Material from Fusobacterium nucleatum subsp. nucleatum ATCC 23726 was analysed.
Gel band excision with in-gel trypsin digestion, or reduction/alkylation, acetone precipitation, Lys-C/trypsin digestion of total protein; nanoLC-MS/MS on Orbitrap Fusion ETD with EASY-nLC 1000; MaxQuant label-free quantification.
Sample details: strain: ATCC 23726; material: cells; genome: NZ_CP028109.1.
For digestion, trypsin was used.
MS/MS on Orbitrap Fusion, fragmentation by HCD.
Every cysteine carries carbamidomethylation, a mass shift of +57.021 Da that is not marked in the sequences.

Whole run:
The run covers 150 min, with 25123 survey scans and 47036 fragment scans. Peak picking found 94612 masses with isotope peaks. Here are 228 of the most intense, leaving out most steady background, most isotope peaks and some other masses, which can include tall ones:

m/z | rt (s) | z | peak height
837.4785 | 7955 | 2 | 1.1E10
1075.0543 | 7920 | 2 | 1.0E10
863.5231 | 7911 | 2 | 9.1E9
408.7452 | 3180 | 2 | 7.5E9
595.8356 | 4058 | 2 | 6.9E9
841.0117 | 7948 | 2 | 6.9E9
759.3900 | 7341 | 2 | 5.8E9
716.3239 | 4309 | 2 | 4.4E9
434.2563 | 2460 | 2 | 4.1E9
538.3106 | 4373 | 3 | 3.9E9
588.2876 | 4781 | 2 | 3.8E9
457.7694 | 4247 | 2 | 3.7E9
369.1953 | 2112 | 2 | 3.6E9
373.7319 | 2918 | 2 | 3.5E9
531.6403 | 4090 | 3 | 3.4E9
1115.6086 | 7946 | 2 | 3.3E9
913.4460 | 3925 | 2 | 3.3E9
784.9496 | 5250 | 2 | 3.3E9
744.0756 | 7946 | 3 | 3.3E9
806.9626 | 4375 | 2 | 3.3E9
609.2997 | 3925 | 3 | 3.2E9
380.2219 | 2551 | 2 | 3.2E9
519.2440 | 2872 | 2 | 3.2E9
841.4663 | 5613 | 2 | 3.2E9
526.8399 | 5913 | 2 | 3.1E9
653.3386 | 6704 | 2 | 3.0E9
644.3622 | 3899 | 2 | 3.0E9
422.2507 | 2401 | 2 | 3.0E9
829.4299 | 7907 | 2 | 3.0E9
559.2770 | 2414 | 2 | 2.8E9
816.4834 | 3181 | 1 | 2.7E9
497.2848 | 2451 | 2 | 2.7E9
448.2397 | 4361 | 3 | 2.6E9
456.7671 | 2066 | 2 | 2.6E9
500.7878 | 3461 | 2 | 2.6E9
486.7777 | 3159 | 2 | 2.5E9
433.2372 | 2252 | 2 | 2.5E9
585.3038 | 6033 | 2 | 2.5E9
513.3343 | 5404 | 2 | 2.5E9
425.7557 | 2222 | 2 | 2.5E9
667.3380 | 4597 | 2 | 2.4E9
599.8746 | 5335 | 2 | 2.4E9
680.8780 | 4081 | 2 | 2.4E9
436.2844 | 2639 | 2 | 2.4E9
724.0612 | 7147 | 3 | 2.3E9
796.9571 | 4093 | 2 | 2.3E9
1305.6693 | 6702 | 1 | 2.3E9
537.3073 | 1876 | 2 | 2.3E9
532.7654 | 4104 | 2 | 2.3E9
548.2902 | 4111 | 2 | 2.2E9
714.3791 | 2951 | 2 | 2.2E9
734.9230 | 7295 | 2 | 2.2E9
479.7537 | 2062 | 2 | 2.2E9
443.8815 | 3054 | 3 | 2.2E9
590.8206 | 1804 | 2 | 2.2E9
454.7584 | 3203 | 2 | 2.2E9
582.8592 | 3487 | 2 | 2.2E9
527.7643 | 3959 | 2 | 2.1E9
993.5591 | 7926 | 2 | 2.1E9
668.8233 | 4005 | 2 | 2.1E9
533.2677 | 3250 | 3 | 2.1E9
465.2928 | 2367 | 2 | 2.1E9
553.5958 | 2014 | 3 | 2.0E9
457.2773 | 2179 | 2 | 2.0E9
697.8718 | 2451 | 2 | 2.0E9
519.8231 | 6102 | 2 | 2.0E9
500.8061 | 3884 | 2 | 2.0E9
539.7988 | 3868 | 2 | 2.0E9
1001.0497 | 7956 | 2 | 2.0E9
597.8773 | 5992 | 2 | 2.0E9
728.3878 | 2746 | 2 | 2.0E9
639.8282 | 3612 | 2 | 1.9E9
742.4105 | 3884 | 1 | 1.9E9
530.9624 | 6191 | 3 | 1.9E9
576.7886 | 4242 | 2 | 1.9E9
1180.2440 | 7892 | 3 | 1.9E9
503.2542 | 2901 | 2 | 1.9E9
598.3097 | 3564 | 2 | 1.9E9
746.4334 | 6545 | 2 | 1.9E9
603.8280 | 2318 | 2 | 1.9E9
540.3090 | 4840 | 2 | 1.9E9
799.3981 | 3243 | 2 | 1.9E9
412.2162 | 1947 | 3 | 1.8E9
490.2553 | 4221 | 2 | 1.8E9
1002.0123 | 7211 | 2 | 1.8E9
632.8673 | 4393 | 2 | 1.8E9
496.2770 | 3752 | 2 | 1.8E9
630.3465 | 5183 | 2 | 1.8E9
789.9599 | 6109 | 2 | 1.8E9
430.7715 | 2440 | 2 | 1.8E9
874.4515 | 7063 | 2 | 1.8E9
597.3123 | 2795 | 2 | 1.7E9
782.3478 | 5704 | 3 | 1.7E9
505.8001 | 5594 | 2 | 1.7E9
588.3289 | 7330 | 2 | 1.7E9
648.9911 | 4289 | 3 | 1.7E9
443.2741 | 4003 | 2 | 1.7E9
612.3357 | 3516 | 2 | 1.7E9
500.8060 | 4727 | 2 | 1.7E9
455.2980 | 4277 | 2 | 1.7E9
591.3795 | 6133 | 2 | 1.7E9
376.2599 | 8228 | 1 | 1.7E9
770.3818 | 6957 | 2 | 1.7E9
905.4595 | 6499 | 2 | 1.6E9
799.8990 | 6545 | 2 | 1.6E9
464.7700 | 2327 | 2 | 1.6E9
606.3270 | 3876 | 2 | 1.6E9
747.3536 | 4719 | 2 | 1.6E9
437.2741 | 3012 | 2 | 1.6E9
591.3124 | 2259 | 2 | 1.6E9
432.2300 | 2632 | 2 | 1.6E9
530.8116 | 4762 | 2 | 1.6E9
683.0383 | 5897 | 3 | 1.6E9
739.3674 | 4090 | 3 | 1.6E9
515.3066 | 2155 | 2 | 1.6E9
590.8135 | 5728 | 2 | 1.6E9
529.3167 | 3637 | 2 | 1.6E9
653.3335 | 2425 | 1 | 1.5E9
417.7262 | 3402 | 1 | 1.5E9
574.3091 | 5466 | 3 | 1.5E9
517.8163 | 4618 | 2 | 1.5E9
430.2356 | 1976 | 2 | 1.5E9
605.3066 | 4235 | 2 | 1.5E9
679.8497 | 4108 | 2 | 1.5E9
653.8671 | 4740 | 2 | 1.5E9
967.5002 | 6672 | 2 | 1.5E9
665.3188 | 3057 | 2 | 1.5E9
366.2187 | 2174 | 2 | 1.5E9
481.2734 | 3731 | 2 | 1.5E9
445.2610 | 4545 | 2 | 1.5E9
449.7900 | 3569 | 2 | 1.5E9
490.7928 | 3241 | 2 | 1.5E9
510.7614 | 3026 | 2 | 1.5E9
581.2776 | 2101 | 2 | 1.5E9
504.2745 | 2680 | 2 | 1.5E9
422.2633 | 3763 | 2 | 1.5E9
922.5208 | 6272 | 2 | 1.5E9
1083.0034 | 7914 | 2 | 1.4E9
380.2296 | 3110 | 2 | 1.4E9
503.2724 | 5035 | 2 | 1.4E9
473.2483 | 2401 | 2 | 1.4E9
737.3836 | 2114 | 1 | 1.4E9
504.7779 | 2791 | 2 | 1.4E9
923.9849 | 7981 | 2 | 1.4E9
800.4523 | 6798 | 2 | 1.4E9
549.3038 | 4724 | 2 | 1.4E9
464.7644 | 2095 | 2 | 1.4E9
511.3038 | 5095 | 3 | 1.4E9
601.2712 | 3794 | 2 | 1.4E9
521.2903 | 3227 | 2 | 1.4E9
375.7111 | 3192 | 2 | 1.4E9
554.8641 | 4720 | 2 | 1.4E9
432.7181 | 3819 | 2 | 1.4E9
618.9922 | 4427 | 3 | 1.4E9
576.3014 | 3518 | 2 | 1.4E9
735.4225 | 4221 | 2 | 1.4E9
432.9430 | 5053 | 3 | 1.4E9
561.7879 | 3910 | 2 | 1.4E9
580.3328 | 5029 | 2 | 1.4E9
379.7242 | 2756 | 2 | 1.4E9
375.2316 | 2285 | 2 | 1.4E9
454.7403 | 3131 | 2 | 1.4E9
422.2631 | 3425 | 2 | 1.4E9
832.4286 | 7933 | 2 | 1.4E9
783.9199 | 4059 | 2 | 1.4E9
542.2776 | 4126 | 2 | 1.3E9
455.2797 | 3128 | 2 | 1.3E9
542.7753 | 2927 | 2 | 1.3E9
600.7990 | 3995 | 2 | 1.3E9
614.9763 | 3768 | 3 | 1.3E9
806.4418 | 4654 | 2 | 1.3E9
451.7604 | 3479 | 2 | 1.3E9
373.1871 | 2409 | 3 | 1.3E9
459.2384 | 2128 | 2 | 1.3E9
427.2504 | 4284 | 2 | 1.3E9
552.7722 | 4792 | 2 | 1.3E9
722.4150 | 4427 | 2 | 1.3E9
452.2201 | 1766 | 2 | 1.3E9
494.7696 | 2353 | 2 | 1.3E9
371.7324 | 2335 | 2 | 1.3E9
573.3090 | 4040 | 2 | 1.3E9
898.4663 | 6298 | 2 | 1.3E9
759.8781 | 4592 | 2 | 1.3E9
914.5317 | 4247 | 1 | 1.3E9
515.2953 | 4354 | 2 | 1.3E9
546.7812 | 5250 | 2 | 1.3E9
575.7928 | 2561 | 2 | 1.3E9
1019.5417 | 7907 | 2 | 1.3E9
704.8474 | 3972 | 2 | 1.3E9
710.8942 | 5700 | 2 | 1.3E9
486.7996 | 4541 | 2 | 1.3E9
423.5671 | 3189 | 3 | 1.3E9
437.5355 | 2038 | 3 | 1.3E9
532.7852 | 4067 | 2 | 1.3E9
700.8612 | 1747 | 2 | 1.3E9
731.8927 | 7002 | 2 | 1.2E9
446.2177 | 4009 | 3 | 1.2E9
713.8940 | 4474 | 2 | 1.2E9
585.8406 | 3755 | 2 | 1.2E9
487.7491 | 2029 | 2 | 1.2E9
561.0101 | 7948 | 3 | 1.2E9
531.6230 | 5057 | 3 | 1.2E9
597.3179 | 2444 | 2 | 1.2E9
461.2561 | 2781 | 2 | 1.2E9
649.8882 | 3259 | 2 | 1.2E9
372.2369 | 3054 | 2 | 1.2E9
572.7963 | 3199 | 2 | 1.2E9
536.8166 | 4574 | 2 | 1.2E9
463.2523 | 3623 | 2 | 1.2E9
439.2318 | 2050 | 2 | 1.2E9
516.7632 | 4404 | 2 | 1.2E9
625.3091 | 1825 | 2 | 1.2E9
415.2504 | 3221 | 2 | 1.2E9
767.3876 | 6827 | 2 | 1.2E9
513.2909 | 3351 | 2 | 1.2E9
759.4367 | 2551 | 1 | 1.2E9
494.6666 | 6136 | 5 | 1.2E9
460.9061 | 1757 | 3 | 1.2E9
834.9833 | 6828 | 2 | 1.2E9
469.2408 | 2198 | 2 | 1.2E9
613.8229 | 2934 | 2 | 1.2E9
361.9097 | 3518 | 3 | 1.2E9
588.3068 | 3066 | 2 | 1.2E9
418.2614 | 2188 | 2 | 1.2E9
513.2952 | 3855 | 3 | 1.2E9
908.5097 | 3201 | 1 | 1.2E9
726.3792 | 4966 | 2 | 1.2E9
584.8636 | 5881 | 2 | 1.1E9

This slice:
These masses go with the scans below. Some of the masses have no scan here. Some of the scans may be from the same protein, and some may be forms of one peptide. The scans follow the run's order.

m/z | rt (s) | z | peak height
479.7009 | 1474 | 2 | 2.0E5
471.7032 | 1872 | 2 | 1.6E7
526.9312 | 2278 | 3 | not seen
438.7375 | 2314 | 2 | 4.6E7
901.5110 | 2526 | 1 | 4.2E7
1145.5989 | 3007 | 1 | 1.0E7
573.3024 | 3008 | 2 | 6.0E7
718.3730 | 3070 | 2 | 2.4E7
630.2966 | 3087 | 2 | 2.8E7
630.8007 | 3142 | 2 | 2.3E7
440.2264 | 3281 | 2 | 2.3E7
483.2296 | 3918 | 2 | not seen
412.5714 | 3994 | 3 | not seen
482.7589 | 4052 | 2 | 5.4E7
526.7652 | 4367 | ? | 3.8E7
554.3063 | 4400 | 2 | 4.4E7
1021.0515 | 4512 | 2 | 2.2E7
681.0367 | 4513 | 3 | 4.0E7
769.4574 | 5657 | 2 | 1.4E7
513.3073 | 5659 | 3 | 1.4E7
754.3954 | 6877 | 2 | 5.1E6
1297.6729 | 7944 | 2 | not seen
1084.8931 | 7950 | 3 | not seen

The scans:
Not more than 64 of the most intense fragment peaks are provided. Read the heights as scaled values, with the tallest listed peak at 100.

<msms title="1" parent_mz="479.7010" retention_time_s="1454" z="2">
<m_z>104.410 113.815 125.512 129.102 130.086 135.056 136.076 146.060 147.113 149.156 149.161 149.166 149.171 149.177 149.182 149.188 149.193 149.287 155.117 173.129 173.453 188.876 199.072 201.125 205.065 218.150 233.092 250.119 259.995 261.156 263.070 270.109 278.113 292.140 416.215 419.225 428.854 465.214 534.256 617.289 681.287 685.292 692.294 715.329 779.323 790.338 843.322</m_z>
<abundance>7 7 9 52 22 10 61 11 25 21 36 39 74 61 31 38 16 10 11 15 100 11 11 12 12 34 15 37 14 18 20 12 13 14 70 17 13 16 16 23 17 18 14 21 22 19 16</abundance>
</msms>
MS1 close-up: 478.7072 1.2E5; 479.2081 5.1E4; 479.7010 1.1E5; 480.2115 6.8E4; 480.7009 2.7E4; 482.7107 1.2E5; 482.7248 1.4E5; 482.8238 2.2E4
Candidates: {"NYM[Oxidation]DTGNK": "99%"}
Fragment ions:
129.10 y1-H2O
130.09 y1-NH3
136.08 immonium Y
147.11 y1
250.12 a2
261.16 y2
278.11 b2
419.23 y4
534.26 y5
617.29 y6-CH4SO
681.29 y6

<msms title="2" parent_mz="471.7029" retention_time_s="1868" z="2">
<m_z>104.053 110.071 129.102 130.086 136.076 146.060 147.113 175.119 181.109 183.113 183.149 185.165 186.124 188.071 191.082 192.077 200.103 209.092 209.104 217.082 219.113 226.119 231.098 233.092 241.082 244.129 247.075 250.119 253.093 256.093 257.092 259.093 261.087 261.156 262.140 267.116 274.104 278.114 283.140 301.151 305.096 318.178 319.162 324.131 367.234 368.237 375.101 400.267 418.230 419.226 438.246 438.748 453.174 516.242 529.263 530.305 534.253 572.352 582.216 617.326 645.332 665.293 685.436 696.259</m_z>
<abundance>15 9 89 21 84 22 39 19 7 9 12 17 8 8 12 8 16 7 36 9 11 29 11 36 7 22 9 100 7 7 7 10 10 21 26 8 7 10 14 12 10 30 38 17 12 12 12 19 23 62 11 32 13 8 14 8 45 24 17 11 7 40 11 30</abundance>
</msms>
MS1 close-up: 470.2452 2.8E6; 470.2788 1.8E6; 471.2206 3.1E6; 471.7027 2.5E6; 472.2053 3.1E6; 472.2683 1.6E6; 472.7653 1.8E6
Relative to scan 1, this peptide measures about 16.00 Da lighter. The peaks in common include scan 1's b2, y1, y2, y4 and y5. Moved by the same mass: that scan's y6 to 665.29.
Candidates: {"NYMDTGNK": "99%"}
Fragment ions:
104.05 immonium M
129.10 y1-H2O
130.09 y1-NH3
136.08 immonium Y
147.11 y1
244.13 y2-NH3
250.12 a2
256.09 internal DTG-H2O
261.09 b2-NH3
261.16 y2
274.10 internal DTG
278.11 b2
301.15 y3-NH3
318.18 y3
419.23 y4
516.24 y5-H2O
534.25 y5
665.29 y6

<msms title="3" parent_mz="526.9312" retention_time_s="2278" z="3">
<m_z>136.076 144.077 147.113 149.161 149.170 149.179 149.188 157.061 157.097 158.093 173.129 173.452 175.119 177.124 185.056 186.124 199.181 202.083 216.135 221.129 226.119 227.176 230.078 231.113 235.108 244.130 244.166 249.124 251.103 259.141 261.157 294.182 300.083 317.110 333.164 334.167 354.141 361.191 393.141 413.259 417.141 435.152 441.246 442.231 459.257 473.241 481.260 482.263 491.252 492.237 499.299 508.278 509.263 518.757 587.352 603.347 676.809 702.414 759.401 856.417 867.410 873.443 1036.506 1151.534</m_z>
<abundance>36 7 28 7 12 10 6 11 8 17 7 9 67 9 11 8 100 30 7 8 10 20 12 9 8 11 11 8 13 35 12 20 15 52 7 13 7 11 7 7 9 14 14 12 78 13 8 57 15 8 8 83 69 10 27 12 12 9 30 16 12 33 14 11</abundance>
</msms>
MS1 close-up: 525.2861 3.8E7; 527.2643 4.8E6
Candidates: {"LLSNDYNGDKPTNK": "99%"}
Fragment ions:
136.08 immonium Y
147.11 y1
199.18 a2
221.13 y4-H2O++
227.18 b2
244.13 y2-NH3
261.16 y2
294.18 y5++
317.11 internal SND
393.14 internal NDY
441.25 y4-H2O
442.23 y4-NH3
459.26 y4
518.76 y9++
587.35 y5
676.81 y12++
759.40 y7
856.42 y8-NH3
873.44 y8
1036.51 y9
1151.53 y10

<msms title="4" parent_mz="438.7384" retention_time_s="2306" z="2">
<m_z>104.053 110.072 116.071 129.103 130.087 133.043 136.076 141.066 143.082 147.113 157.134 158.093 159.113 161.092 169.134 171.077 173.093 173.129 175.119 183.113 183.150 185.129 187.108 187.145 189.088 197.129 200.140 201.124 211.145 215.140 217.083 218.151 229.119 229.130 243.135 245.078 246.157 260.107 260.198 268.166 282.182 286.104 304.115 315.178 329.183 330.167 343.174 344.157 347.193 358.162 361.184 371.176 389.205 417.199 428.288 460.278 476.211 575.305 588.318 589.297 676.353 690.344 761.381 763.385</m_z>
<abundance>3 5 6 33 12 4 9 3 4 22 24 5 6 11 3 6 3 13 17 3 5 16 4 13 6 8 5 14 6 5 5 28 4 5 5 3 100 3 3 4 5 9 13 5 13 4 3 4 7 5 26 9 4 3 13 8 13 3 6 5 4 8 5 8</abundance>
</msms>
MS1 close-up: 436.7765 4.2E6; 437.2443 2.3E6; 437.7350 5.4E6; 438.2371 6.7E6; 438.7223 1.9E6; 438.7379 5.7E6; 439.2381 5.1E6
Candidates: {"ISTDIEAK": "99%"}
Fragment ions:
129.10 y1-H2O
130.09 y1-NH3
147.11 y1
173.13 a2
183.11 b2-H2O
200.14 y2-H2O
201.12 b2
218.15 y2
286.10 internal STD-H2O
304.12 internal STD
329.18 y3-H2O
330.17 y3-NH3
347.19 y3
358.16 internal DIE
389.21 a4
417.20 b4
460.28 y4
575.31 y5
676.35 y6
763.39 y7

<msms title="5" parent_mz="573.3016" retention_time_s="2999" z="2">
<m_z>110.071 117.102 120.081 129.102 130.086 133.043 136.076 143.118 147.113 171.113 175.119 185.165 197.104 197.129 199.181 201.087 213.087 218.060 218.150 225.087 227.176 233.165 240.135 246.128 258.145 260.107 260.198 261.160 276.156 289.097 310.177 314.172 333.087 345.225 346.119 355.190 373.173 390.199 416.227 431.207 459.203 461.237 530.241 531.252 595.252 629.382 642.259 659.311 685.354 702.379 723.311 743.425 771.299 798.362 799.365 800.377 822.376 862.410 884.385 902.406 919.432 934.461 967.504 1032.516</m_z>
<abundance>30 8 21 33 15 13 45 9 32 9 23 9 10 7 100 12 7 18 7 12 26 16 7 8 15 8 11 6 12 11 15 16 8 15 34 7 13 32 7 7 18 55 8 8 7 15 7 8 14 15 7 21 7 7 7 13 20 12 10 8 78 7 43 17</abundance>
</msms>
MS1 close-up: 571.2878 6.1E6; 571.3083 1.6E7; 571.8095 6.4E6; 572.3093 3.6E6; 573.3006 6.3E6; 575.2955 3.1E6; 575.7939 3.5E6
Candidates: {"ILGCQIANEK": "99%"}
Fragment ions:
129.10 y1-H2O
130.09 y1-NH3
133.04 immonium C(cam)
143.12 internal LG-CO
147.11 y1
171.11 internal LG
199.18 a2
218.06 internal GC
227.18 b2
258.15 y2-H2O
276.16 y2
289.10 internal CQ
346.12 internal GCQ
373.17 y3-NH3
390.20 y3
459.20 internal LGCQ
461.24 y4
685.35 y6-NH3
702.38 y6
862.41 y7
902.41 y8-NH3
919.43 y8
1032.52 y9

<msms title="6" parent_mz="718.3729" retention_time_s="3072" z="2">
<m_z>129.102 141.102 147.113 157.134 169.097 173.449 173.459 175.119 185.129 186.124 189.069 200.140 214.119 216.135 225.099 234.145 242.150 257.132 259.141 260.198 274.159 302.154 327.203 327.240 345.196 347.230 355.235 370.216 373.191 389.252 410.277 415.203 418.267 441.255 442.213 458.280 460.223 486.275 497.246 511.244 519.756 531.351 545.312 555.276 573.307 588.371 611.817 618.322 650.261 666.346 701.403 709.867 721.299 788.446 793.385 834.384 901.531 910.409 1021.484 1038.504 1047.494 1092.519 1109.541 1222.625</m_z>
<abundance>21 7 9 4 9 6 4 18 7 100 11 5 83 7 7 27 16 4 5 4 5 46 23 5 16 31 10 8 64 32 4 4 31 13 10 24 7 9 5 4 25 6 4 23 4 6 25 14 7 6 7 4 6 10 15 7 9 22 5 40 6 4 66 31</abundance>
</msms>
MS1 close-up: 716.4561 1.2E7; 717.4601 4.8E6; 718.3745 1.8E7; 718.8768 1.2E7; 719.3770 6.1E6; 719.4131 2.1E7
Candidates: unknown

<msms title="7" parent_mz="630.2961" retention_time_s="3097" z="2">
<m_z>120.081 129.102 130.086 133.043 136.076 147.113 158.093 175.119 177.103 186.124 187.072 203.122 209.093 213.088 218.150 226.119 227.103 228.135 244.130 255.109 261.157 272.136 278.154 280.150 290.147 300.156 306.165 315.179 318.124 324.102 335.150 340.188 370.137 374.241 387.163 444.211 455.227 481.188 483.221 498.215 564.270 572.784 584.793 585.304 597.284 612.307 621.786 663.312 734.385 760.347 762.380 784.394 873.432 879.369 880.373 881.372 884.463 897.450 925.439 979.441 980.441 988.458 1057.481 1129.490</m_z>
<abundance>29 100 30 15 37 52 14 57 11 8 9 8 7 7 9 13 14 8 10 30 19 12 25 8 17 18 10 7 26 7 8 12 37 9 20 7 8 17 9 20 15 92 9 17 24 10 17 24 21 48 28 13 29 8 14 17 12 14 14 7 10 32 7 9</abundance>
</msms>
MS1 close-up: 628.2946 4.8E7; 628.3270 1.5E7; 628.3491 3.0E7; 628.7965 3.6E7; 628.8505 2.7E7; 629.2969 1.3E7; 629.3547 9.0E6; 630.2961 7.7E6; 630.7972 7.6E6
Candidates: {"DRDIYVYCR": "99%"}
Fragment ions:
133.04 immonium C(cam)
136.08 immonium Y
158.09 y1-NH3
175.12 y1
255.11 b2-NH3
272.14 b2
318.12 y2-NH3
324.10 internal YC
335.15 y2
370.14 b3-NH3
387.16 b3
481.19 y3-NH3
483.22 b4-NH3
498.22 y3
564.27 y8-NH3++
572.78 y8++
597.28 y4
621.79 parent-NH3++
663.31 b5
734.39 a6
760.35 y5
762.38 b6
873.43 y6
897.45 a7
925.44 b7
988.46 y7

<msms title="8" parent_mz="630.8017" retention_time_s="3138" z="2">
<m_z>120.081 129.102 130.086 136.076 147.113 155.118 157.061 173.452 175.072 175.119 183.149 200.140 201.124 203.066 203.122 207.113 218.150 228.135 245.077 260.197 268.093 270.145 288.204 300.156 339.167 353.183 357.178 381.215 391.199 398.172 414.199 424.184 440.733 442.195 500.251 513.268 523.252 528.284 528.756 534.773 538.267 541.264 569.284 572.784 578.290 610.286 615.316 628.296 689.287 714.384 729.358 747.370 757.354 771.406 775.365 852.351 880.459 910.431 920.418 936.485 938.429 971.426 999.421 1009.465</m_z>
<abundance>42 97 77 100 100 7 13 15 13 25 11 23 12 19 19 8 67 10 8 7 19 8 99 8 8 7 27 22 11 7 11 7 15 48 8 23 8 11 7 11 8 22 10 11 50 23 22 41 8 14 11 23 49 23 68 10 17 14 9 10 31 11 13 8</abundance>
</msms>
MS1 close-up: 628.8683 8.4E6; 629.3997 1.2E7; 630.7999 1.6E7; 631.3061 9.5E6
Candidates: none found

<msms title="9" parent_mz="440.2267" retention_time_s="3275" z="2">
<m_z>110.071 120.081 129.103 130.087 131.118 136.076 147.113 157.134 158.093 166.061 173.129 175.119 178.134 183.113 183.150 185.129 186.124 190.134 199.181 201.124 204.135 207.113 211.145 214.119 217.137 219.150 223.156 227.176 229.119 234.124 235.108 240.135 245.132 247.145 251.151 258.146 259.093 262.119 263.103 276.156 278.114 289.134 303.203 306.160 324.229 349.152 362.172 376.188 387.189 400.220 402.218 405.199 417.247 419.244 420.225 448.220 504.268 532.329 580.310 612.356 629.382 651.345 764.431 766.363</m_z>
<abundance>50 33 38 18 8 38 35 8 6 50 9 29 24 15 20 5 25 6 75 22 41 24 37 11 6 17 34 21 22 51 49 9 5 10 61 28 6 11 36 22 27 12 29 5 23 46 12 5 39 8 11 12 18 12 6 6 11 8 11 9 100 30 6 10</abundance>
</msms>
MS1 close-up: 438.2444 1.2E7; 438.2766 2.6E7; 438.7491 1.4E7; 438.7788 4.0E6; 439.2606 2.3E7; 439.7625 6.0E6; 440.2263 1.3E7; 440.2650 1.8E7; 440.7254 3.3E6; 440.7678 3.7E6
Candidates: {"IDFVEEK": "99%"}
Fragment ions:
120.08 immonium F
129.10 y1-H2O
130.09 y1-NH3
147.11 y1
201.12 a2
229.12 b2
258.15 y2-H2O
276.16 y2
376.19 b3
387.19 y3-H2O
405.20 y3
504.27 y4
766.36 y6

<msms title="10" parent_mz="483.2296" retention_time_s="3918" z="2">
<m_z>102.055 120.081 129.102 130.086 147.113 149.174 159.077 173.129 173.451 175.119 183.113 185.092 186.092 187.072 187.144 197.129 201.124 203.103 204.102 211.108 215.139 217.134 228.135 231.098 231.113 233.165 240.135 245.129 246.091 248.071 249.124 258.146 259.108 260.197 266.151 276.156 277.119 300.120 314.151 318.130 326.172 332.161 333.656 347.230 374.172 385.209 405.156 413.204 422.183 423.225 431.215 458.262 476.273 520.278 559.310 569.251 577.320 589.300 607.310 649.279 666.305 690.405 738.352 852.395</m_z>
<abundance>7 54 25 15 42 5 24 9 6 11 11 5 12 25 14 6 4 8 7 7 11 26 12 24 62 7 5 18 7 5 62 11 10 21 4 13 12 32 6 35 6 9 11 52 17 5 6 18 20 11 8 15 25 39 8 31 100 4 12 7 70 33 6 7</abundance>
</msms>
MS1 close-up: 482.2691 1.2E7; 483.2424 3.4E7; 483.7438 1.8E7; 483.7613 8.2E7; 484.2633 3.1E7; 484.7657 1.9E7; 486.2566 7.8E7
Candidates: {"DALPFSCR": "50%", "DAIPFSCR": "50%"}
I/L variants: identical fragment masses.
Fragment ions, taking the likeliest candidate:
120.08 immonium F
159.08 a2
175.12 y1
187.07 b2
314.15 internal PFS-H2O
332.16 internal PFS
333.66 y5++
405.16 y3-NH3
422.18 y3
569.25 y4
649.28 y5-NH3
666.31 y5
Further peaks fit a co-eluting peptide: INMSPFEK/2 at m/z 483.24, with y1 147.11, b2 228.14, y2 276.16, y3 423.23, y4 520.28, y5 607.31, y6 738.35, y7 852.40

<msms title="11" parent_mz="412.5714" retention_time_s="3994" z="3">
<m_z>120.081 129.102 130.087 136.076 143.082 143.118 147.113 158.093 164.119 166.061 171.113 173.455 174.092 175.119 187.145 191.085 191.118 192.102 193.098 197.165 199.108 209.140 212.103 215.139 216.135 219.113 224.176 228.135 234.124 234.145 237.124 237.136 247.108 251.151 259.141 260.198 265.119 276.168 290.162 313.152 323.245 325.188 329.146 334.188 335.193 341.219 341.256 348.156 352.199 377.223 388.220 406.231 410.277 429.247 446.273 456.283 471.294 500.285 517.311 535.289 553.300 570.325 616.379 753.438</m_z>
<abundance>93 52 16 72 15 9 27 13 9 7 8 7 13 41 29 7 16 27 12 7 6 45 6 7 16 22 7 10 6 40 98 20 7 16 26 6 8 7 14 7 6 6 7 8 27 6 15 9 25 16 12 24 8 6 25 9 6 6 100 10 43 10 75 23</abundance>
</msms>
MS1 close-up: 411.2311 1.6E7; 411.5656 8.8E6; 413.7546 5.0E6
Candidates: {"KLVDNIFATSK": "99%"}
Fragment ions:
120.08 immonium F
129.10 y1-H2O
130.09 y1-NH3
147.11 y1
216.14 y2-H2O
224.18 b2-H2O
234.15 y2
323.25 b3-H2O
329.15 internal VDN
335.19 y3
341.26 b3
388.22 y4-H2O
406.23 y4
456.28 b4
535.29 y5-H2O
553.30 y5
570.33 b5
Further peaks fit a co-eluting peptide: TYTLHVAGLTR/3 at m/z 411.23, with y1 175.12, b2 265.12, y2 276.17, y4 446.27, y5 517.31, y6 616.38, y7 753.44

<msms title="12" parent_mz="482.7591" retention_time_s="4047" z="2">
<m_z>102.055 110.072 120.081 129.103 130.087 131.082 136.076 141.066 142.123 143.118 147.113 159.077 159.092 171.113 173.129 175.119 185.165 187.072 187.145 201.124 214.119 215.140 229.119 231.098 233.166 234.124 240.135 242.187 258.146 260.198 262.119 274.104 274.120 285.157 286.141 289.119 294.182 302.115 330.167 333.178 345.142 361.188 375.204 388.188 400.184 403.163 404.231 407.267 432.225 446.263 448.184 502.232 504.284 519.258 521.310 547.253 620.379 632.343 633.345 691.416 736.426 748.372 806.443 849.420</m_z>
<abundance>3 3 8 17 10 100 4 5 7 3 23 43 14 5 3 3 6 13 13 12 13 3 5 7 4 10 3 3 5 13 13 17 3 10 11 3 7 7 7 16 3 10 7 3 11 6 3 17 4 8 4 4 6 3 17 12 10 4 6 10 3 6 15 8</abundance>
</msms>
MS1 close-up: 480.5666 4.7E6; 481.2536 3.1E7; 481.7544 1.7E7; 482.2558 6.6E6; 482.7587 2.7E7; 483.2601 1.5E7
Candidates: {"SADAVNFLK": "99%"}
Fragment ions:
120.08 immonium F
129.10 y1-H2O
130.09 y1-NH3
131.08 a2
141.07 b2-H2O
143.12 internal AV-CO
147.11 y1
159.08 b2
171.11 internal AV
187.07 internal AD
214.12 internal VN
234.12 internal NF-CO
242.19 y2-H2O
260.20 y2
262.12 internal NF
274.10 b3
285.16 internal AVN
286.14 internal DAV
345.14 b4
361.19 internal VNF
375.20 internal NFL
400.18 internal DAVN
407.27 y3
432.23 internal AVNF
504.28 y4-NH3
521.31 y4
620.38 y5
691.42 y6
806.44 y7
Further peaks fit a co-eluting peptide: ITDWLGEK/2 at m/z 481.25, with b2 215.14, b3 330.17, y3 333.18, y4 446.26, y5 632.34

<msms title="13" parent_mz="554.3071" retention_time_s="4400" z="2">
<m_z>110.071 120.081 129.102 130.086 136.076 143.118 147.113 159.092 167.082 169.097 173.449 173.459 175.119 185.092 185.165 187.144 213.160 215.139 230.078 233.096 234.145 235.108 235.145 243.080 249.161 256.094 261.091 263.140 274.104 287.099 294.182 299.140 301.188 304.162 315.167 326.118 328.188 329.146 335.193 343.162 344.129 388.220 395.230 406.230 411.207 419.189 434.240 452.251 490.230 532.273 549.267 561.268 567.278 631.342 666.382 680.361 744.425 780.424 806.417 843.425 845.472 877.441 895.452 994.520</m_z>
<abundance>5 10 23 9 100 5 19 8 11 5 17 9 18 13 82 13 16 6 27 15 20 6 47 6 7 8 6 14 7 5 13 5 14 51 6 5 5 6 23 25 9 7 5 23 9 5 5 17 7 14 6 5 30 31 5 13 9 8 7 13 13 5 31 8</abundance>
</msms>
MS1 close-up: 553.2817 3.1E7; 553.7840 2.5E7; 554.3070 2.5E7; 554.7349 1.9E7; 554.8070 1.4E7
Relative to scan 11, this peptide measures about 128.09 Da lighter. The peaks in common include that scan's y1, y2, y3 and y4. Moved by the same mass: scan 11's b3 to 213.16 (b2 here), b4 to 328.19 (b3 here).
Candidates: {"LVDNIFATSK": "99%"}
Fragment ions:
120.08 immonium F
129.10 y1-H2O
130.09 y1-NH3
147.11 y1
185.17 a2
213.16 b2
234.15 y2
328.19 b3
329.15 internal VDN
335.19 y3
343.16 internal DNI
388.22 y4-H2O
406.23 y4
490.23 internal DNIF
666.38 y6
780.42 y7
877.44 y8-H2O
895.45 y8
994.52 y9

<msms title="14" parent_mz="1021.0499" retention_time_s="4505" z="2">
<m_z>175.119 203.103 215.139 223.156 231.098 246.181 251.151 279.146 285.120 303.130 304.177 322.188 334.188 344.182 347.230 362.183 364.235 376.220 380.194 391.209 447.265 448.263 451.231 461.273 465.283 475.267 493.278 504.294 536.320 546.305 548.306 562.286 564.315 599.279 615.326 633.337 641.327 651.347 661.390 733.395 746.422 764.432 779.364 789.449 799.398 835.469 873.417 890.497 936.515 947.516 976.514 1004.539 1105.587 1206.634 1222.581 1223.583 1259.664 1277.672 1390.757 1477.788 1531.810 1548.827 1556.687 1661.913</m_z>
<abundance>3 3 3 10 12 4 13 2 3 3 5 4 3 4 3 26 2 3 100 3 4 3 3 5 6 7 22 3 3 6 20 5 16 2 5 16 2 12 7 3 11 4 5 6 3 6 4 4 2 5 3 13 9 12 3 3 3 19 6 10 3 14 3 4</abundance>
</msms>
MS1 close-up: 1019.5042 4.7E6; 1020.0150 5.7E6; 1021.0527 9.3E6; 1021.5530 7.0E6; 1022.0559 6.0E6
Candidates: {"ELHIASIATTGGTGAISNTVK": "99%"}
Fragment ions:
203.10 internal TT
215.14 a2
223.16 internal LH-CO
246.18 y2
251.15 internal LH
285.12 internal SNT-H2O
303.13 internal SNT
322.19 internal HIA
347.23 y3
362.18 b3-H2O
364.24 internal LHI
380.19 b3
461.27 y4
465.28 a4
475.27 b4-H2O
493.28 b4
536.32 a5
546.31 b5-H2O
548.31 y5
564.32 b5
633.34 b6-H2O
651.35 b6
661.39 y6
746.42 b7-H2O
764.43 b7
789.45 y8
835.47 b8
890.50 y9
936.52 b9
947.52 y10
1004.54 y11
1105.59 y12
1206.63 y13
1259.66 y14-H2O
1277.67 y14
1390.76 y15
1477.79 y16
1531.81 y17-NH3
1548.83 y17
1661.91 y18

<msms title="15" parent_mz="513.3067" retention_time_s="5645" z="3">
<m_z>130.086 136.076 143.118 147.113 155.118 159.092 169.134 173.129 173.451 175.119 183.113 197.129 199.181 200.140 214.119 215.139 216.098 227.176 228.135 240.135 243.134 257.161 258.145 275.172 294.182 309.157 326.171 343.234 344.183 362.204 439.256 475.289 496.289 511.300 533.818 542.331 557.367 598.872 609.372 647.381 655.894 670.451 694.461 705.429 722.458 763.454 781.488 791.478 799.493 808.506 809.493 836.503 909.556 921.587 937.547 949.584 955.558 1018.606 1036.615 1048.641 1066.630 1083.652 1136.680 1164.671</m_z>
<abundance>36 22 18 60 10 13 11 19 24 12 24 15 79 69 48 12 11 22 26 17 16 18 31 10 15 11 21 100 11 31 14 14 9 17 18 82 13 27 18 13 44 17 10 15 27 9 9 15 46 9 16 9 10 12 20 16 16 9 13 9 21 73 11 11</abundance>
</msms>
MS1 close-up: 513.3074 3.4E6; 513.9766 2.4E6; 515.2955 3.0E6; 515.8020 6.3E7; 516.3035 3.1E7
Candidates: {"GAVNLPLREILSQK": "99%"}
Fragment ions:
130.09 y1-NH3
147.11 y1
200.14 a3
228.14 b3
257.16 y2-H2O
258.15 y2-NH3
275.17 y2
362.20 y3
475.29 y4
496.29 internal PLRE
533.82 y9-NH3++
542.33 y9++
598.87 y10++
609.37 internal PLREI
655.89 y11++
705.43 y12++
722.46 internal PLREIL
1066.63 y9-NH3
1083.65 y9

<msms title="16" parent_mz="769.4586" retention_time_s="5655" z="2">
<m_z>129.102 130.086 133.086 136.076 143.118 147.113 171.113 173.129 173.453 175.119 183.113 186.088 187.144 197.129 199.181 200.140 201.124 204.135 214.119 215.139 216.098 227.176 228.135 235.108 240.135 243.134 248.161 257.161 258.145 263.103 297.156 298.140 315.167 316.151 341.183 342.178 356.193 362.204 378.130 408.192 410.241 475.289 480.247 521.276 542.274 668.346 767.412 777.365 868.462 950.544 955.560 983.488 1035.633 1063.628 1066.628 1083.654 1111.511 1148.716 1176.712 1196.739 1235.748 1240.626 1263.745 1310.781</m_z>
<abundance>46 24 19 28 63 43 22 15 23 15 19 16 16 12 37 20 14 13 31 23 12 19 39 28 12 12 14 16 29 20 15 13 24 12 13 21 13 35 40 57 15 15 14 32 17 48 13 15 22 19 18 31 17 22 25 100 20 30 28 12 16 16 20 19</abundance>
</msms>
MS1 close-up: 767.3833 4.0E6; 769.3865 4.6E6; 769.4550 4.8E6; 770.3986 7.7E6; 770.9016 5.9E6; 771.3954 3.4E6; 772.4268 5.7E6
Same neutral mass as scan 15, at another charge and at about the same time. Shared peaks include that scan's b3, y1, y3, y4 and y9.
Candidates: {"GAVNLPLREILSQK": "99%"}
Fragment ions:
129.10 y1-H2O
130.09 y1-NH3
147.11 y1
200.14 a3
228.14 b3
257.16 y2-H2O
258.15 y2-NH3
342.18 b4
362.20 y3
475.29 y4
950.54 b9
1035.63 a10
1063.63 b10
1066.63 y9-NH3
1083.65 y9
1148.72 a11
1176.71 b11
1196.74 y10
1235.75 a12
1263.75 b12
1310.78 y11
Further peaks fit a co-eluting peptide: GIQGSIDTVFLCTK/2 at m/z 769.90, with b2 171.11, y2 248.16, b4 356.19, y3 408.19, y4 521.28, y5 668.35, y6 767.41, y7 868.46, y8 983.49, y11 1240.63

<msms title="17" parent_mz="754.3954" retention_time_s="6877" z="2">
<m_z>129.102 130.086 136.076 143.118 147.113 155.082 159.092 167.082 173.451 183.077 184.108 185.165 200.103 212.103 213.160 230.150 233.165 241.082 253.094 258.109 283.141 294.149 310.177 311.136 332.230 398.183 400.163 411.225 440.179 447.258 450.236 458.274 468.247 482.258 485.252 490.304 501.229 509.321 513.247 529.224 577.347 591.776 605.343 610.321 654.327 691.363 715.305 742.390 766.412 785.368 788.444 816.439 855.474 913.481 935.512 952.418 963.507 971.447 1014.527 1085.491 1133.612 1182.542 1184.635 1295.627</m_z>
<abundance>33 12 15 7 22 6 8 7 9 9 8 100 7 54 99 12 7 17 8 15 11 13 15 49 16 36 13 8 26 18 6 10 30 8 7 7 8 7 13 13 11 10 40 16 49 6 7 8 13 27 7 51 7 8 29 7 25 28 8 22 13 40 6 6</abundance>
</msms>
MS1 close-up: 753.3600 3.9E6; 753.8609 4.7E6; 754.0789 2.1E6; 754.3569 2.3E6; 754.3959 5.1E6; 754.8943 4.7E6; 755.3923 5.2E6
Candidates: {"VLLPNWMWGTYK": "99%"}
Fragment ions:
129.10 y1-H2O
130.09 y1-NH3
136.08 immonium Y
147.11 y1
159.09 immonium W
184.11 internal PN-CO
185.17 a2
212.10 internal PN
213.16 b2
310.18 y2
398.18 internal PNW
411.23 y3
450.24 y4-H2O
468.25 y4
529.22 internal PNWM
591.78 y9++
654.33 y5
715.31 internal PNWMW
785.37 y6
971.45 y7
1085.49 y8
1182.54 y9
1295.63 y10

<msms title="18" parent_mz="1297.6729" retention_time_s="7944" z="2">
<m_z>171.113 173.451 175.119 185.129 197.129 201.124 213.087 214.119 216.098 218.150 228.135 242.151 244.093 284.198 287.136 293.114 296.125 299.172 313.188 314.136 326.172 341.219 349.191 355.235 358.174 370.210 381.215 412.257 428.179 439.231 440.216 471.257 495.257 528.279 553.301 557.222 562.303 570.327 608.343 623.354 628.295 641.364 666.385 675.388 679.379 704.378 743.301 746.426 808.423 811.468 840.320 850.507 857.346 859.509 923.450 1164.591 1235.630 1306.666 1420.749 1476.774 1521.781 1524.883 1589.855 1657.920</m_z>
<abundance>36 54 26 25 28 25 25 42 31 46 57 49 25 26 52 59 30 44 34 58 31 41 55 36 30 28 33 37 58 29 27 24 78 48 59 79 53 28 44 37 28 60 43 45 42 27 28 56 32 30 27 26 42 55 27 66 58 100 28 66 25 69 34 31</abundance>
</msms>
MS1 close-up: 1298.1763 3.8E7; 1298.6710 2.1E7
Candidates: {"VNPTDNEWNPDILNILALNVMAK": "90%"}
Fragment ions:
201.12 y2-NH3
214.12 b2
218.15 y2
349.19 y3
562.30 y5
675.39 y6
746.43 y7
859.51 y8
1524.88 y14

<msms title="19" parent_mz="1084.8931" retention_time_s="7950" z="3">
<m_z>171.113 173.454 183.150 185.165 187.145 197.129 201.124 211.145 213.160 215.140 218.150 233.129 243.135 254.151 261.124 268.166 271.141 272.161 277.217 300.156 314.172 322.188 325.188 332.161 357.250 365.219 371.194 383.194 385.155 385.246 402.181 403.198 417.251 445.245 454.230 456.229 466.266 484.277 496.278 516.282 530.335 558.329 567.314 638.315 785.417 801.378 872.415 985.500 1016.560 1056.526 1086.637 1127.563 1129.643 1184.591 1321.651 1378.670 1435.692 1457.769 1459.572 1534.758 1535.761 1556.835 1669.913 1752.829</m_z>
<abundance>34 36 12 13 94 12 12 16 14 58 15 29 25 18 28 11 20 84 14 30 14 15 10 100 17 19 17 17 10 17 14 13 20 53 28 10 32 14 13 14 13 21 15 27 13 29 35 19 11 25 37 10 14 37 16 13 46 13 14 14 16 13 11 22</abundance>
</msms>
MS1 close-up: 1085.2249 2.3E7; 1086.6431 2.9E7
Candidates: {"TIGLEAPYALLSSAISMVGGHGAALAYGDTFAK": "99%"}
Fragment ions:
171.11 internal IG
187.15 a2
197.13 b2-H2O
201.12 y2-NH3
215.14 b2
218.15 y2
233.13 internal PY-CO
243.14 internal LE
254.15 b3-H2O
261.12 internal PY
272.16 b3
300.16 internal GLE
314.17 internal LEA
332.16 internal APY
357.25 a4
365.22 y3
371.19 internal GLEA
385.25 b4
403.20 internal APYA
445.25 internal PYAL
466.27 y4
496.28 b5-H2O
558.33 internal PYALL
567.31 b6-H2O
638.32 y6
801.38 y7
872.42 y8
985.50 y9
1056.53 y10
1127.56 y11
1184.59 y12
1321.65 y13
1378.67 y14
1435.69 y15
1534.76 y16
1535.76 y16 13C
1752.83 y18

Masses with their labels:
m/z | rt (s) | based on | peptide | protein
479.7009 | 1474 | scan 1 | NYM[Oxidation]DTGNK | Aminotransferase (D5RC12)
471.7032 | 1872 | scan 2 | NYMDTGNK | Aminotransferase (D5RC12)
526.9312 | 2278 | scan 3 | LLSNDYNGDKPTNK | Rhodanese-like protein (D5REB1)
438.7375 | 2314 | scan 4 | ISTDIEAK | Rhodanese-like protein (D5REB1)
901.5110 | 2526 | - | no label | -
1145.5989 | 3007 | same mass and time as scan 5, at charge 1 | ILGCQIANEK | Rhodanese-like protein (D5REB1)
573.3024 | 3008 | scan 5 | ILGCQIANEK | Rhodanese-like protein (D5REB1)
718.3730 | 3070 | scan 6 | no label | -
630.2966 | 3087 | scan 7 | DRDIYVYCR | Rhodanese-like protein (D5REB1)
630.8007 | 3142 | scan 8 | no label | -
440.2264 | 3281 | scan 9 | IDFVEEK | Rhodanese-like protein (D5REB1)
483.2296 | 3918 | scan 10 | DALPFSCR (I or L uncertain) | Aminotransferase (D5RC12)
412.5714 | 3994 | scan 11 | KLVDNIFATSK | Aminotransferase (D5RC12)
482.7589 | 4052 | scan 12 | SADAVNFLK | Rhodanese-like protein (D5REB1)
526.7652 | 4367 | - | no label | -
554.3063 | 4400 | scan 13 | LVDNIFATSK | Aminotransferase (D5RC12)
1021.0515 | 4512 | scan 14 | ELHIASIATTGGTGAISNTVK | Aminotransferase (D5RC12)
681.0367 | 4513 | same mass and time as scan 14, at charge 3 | ELHIASIATTGGTGAISNTVK | Aminotransferase (D5RC12)
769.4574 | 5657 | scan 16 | GAVNLPLREILSQK | Rhodanese-like protein (D5REB1)
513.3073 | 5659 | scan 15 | GAVNLPLREILSQK | Rhodanese-like protein (D5REB1)
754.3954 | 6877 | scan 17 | VLLPNWMWGTYK | Aminotransferase (D5RC12)
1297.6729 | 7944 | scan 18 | VNPTDNEWNPDILNILALNVMAK | Rhodanese-like protein (D5REB1)
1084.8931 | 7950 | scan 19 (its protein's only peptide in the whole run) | TIGLEAPYALLSSAISMVGGHGAALAYGDTFAK | gltS (rests on one peptide)

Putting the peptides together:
- Scans 1, 2, 10, 11, 13, 14 and 17: 6 peptides of Aminotransferase (HMPREF0397_0747, D5RC12). These scans cover residues 10-20, 99-139 and 286-293 of its 415 residues.
- Scans 3, 4, 5, 7, 9, 12, 15, 16 and 18: 8 peptides of Rhodanese-like protein (HMPREF0397_1546, D5REB1). These scans cover residues 75-95, 110-119, 146-168, 172-179, 207-220, 226-234 and 239-247 of its 287 residues.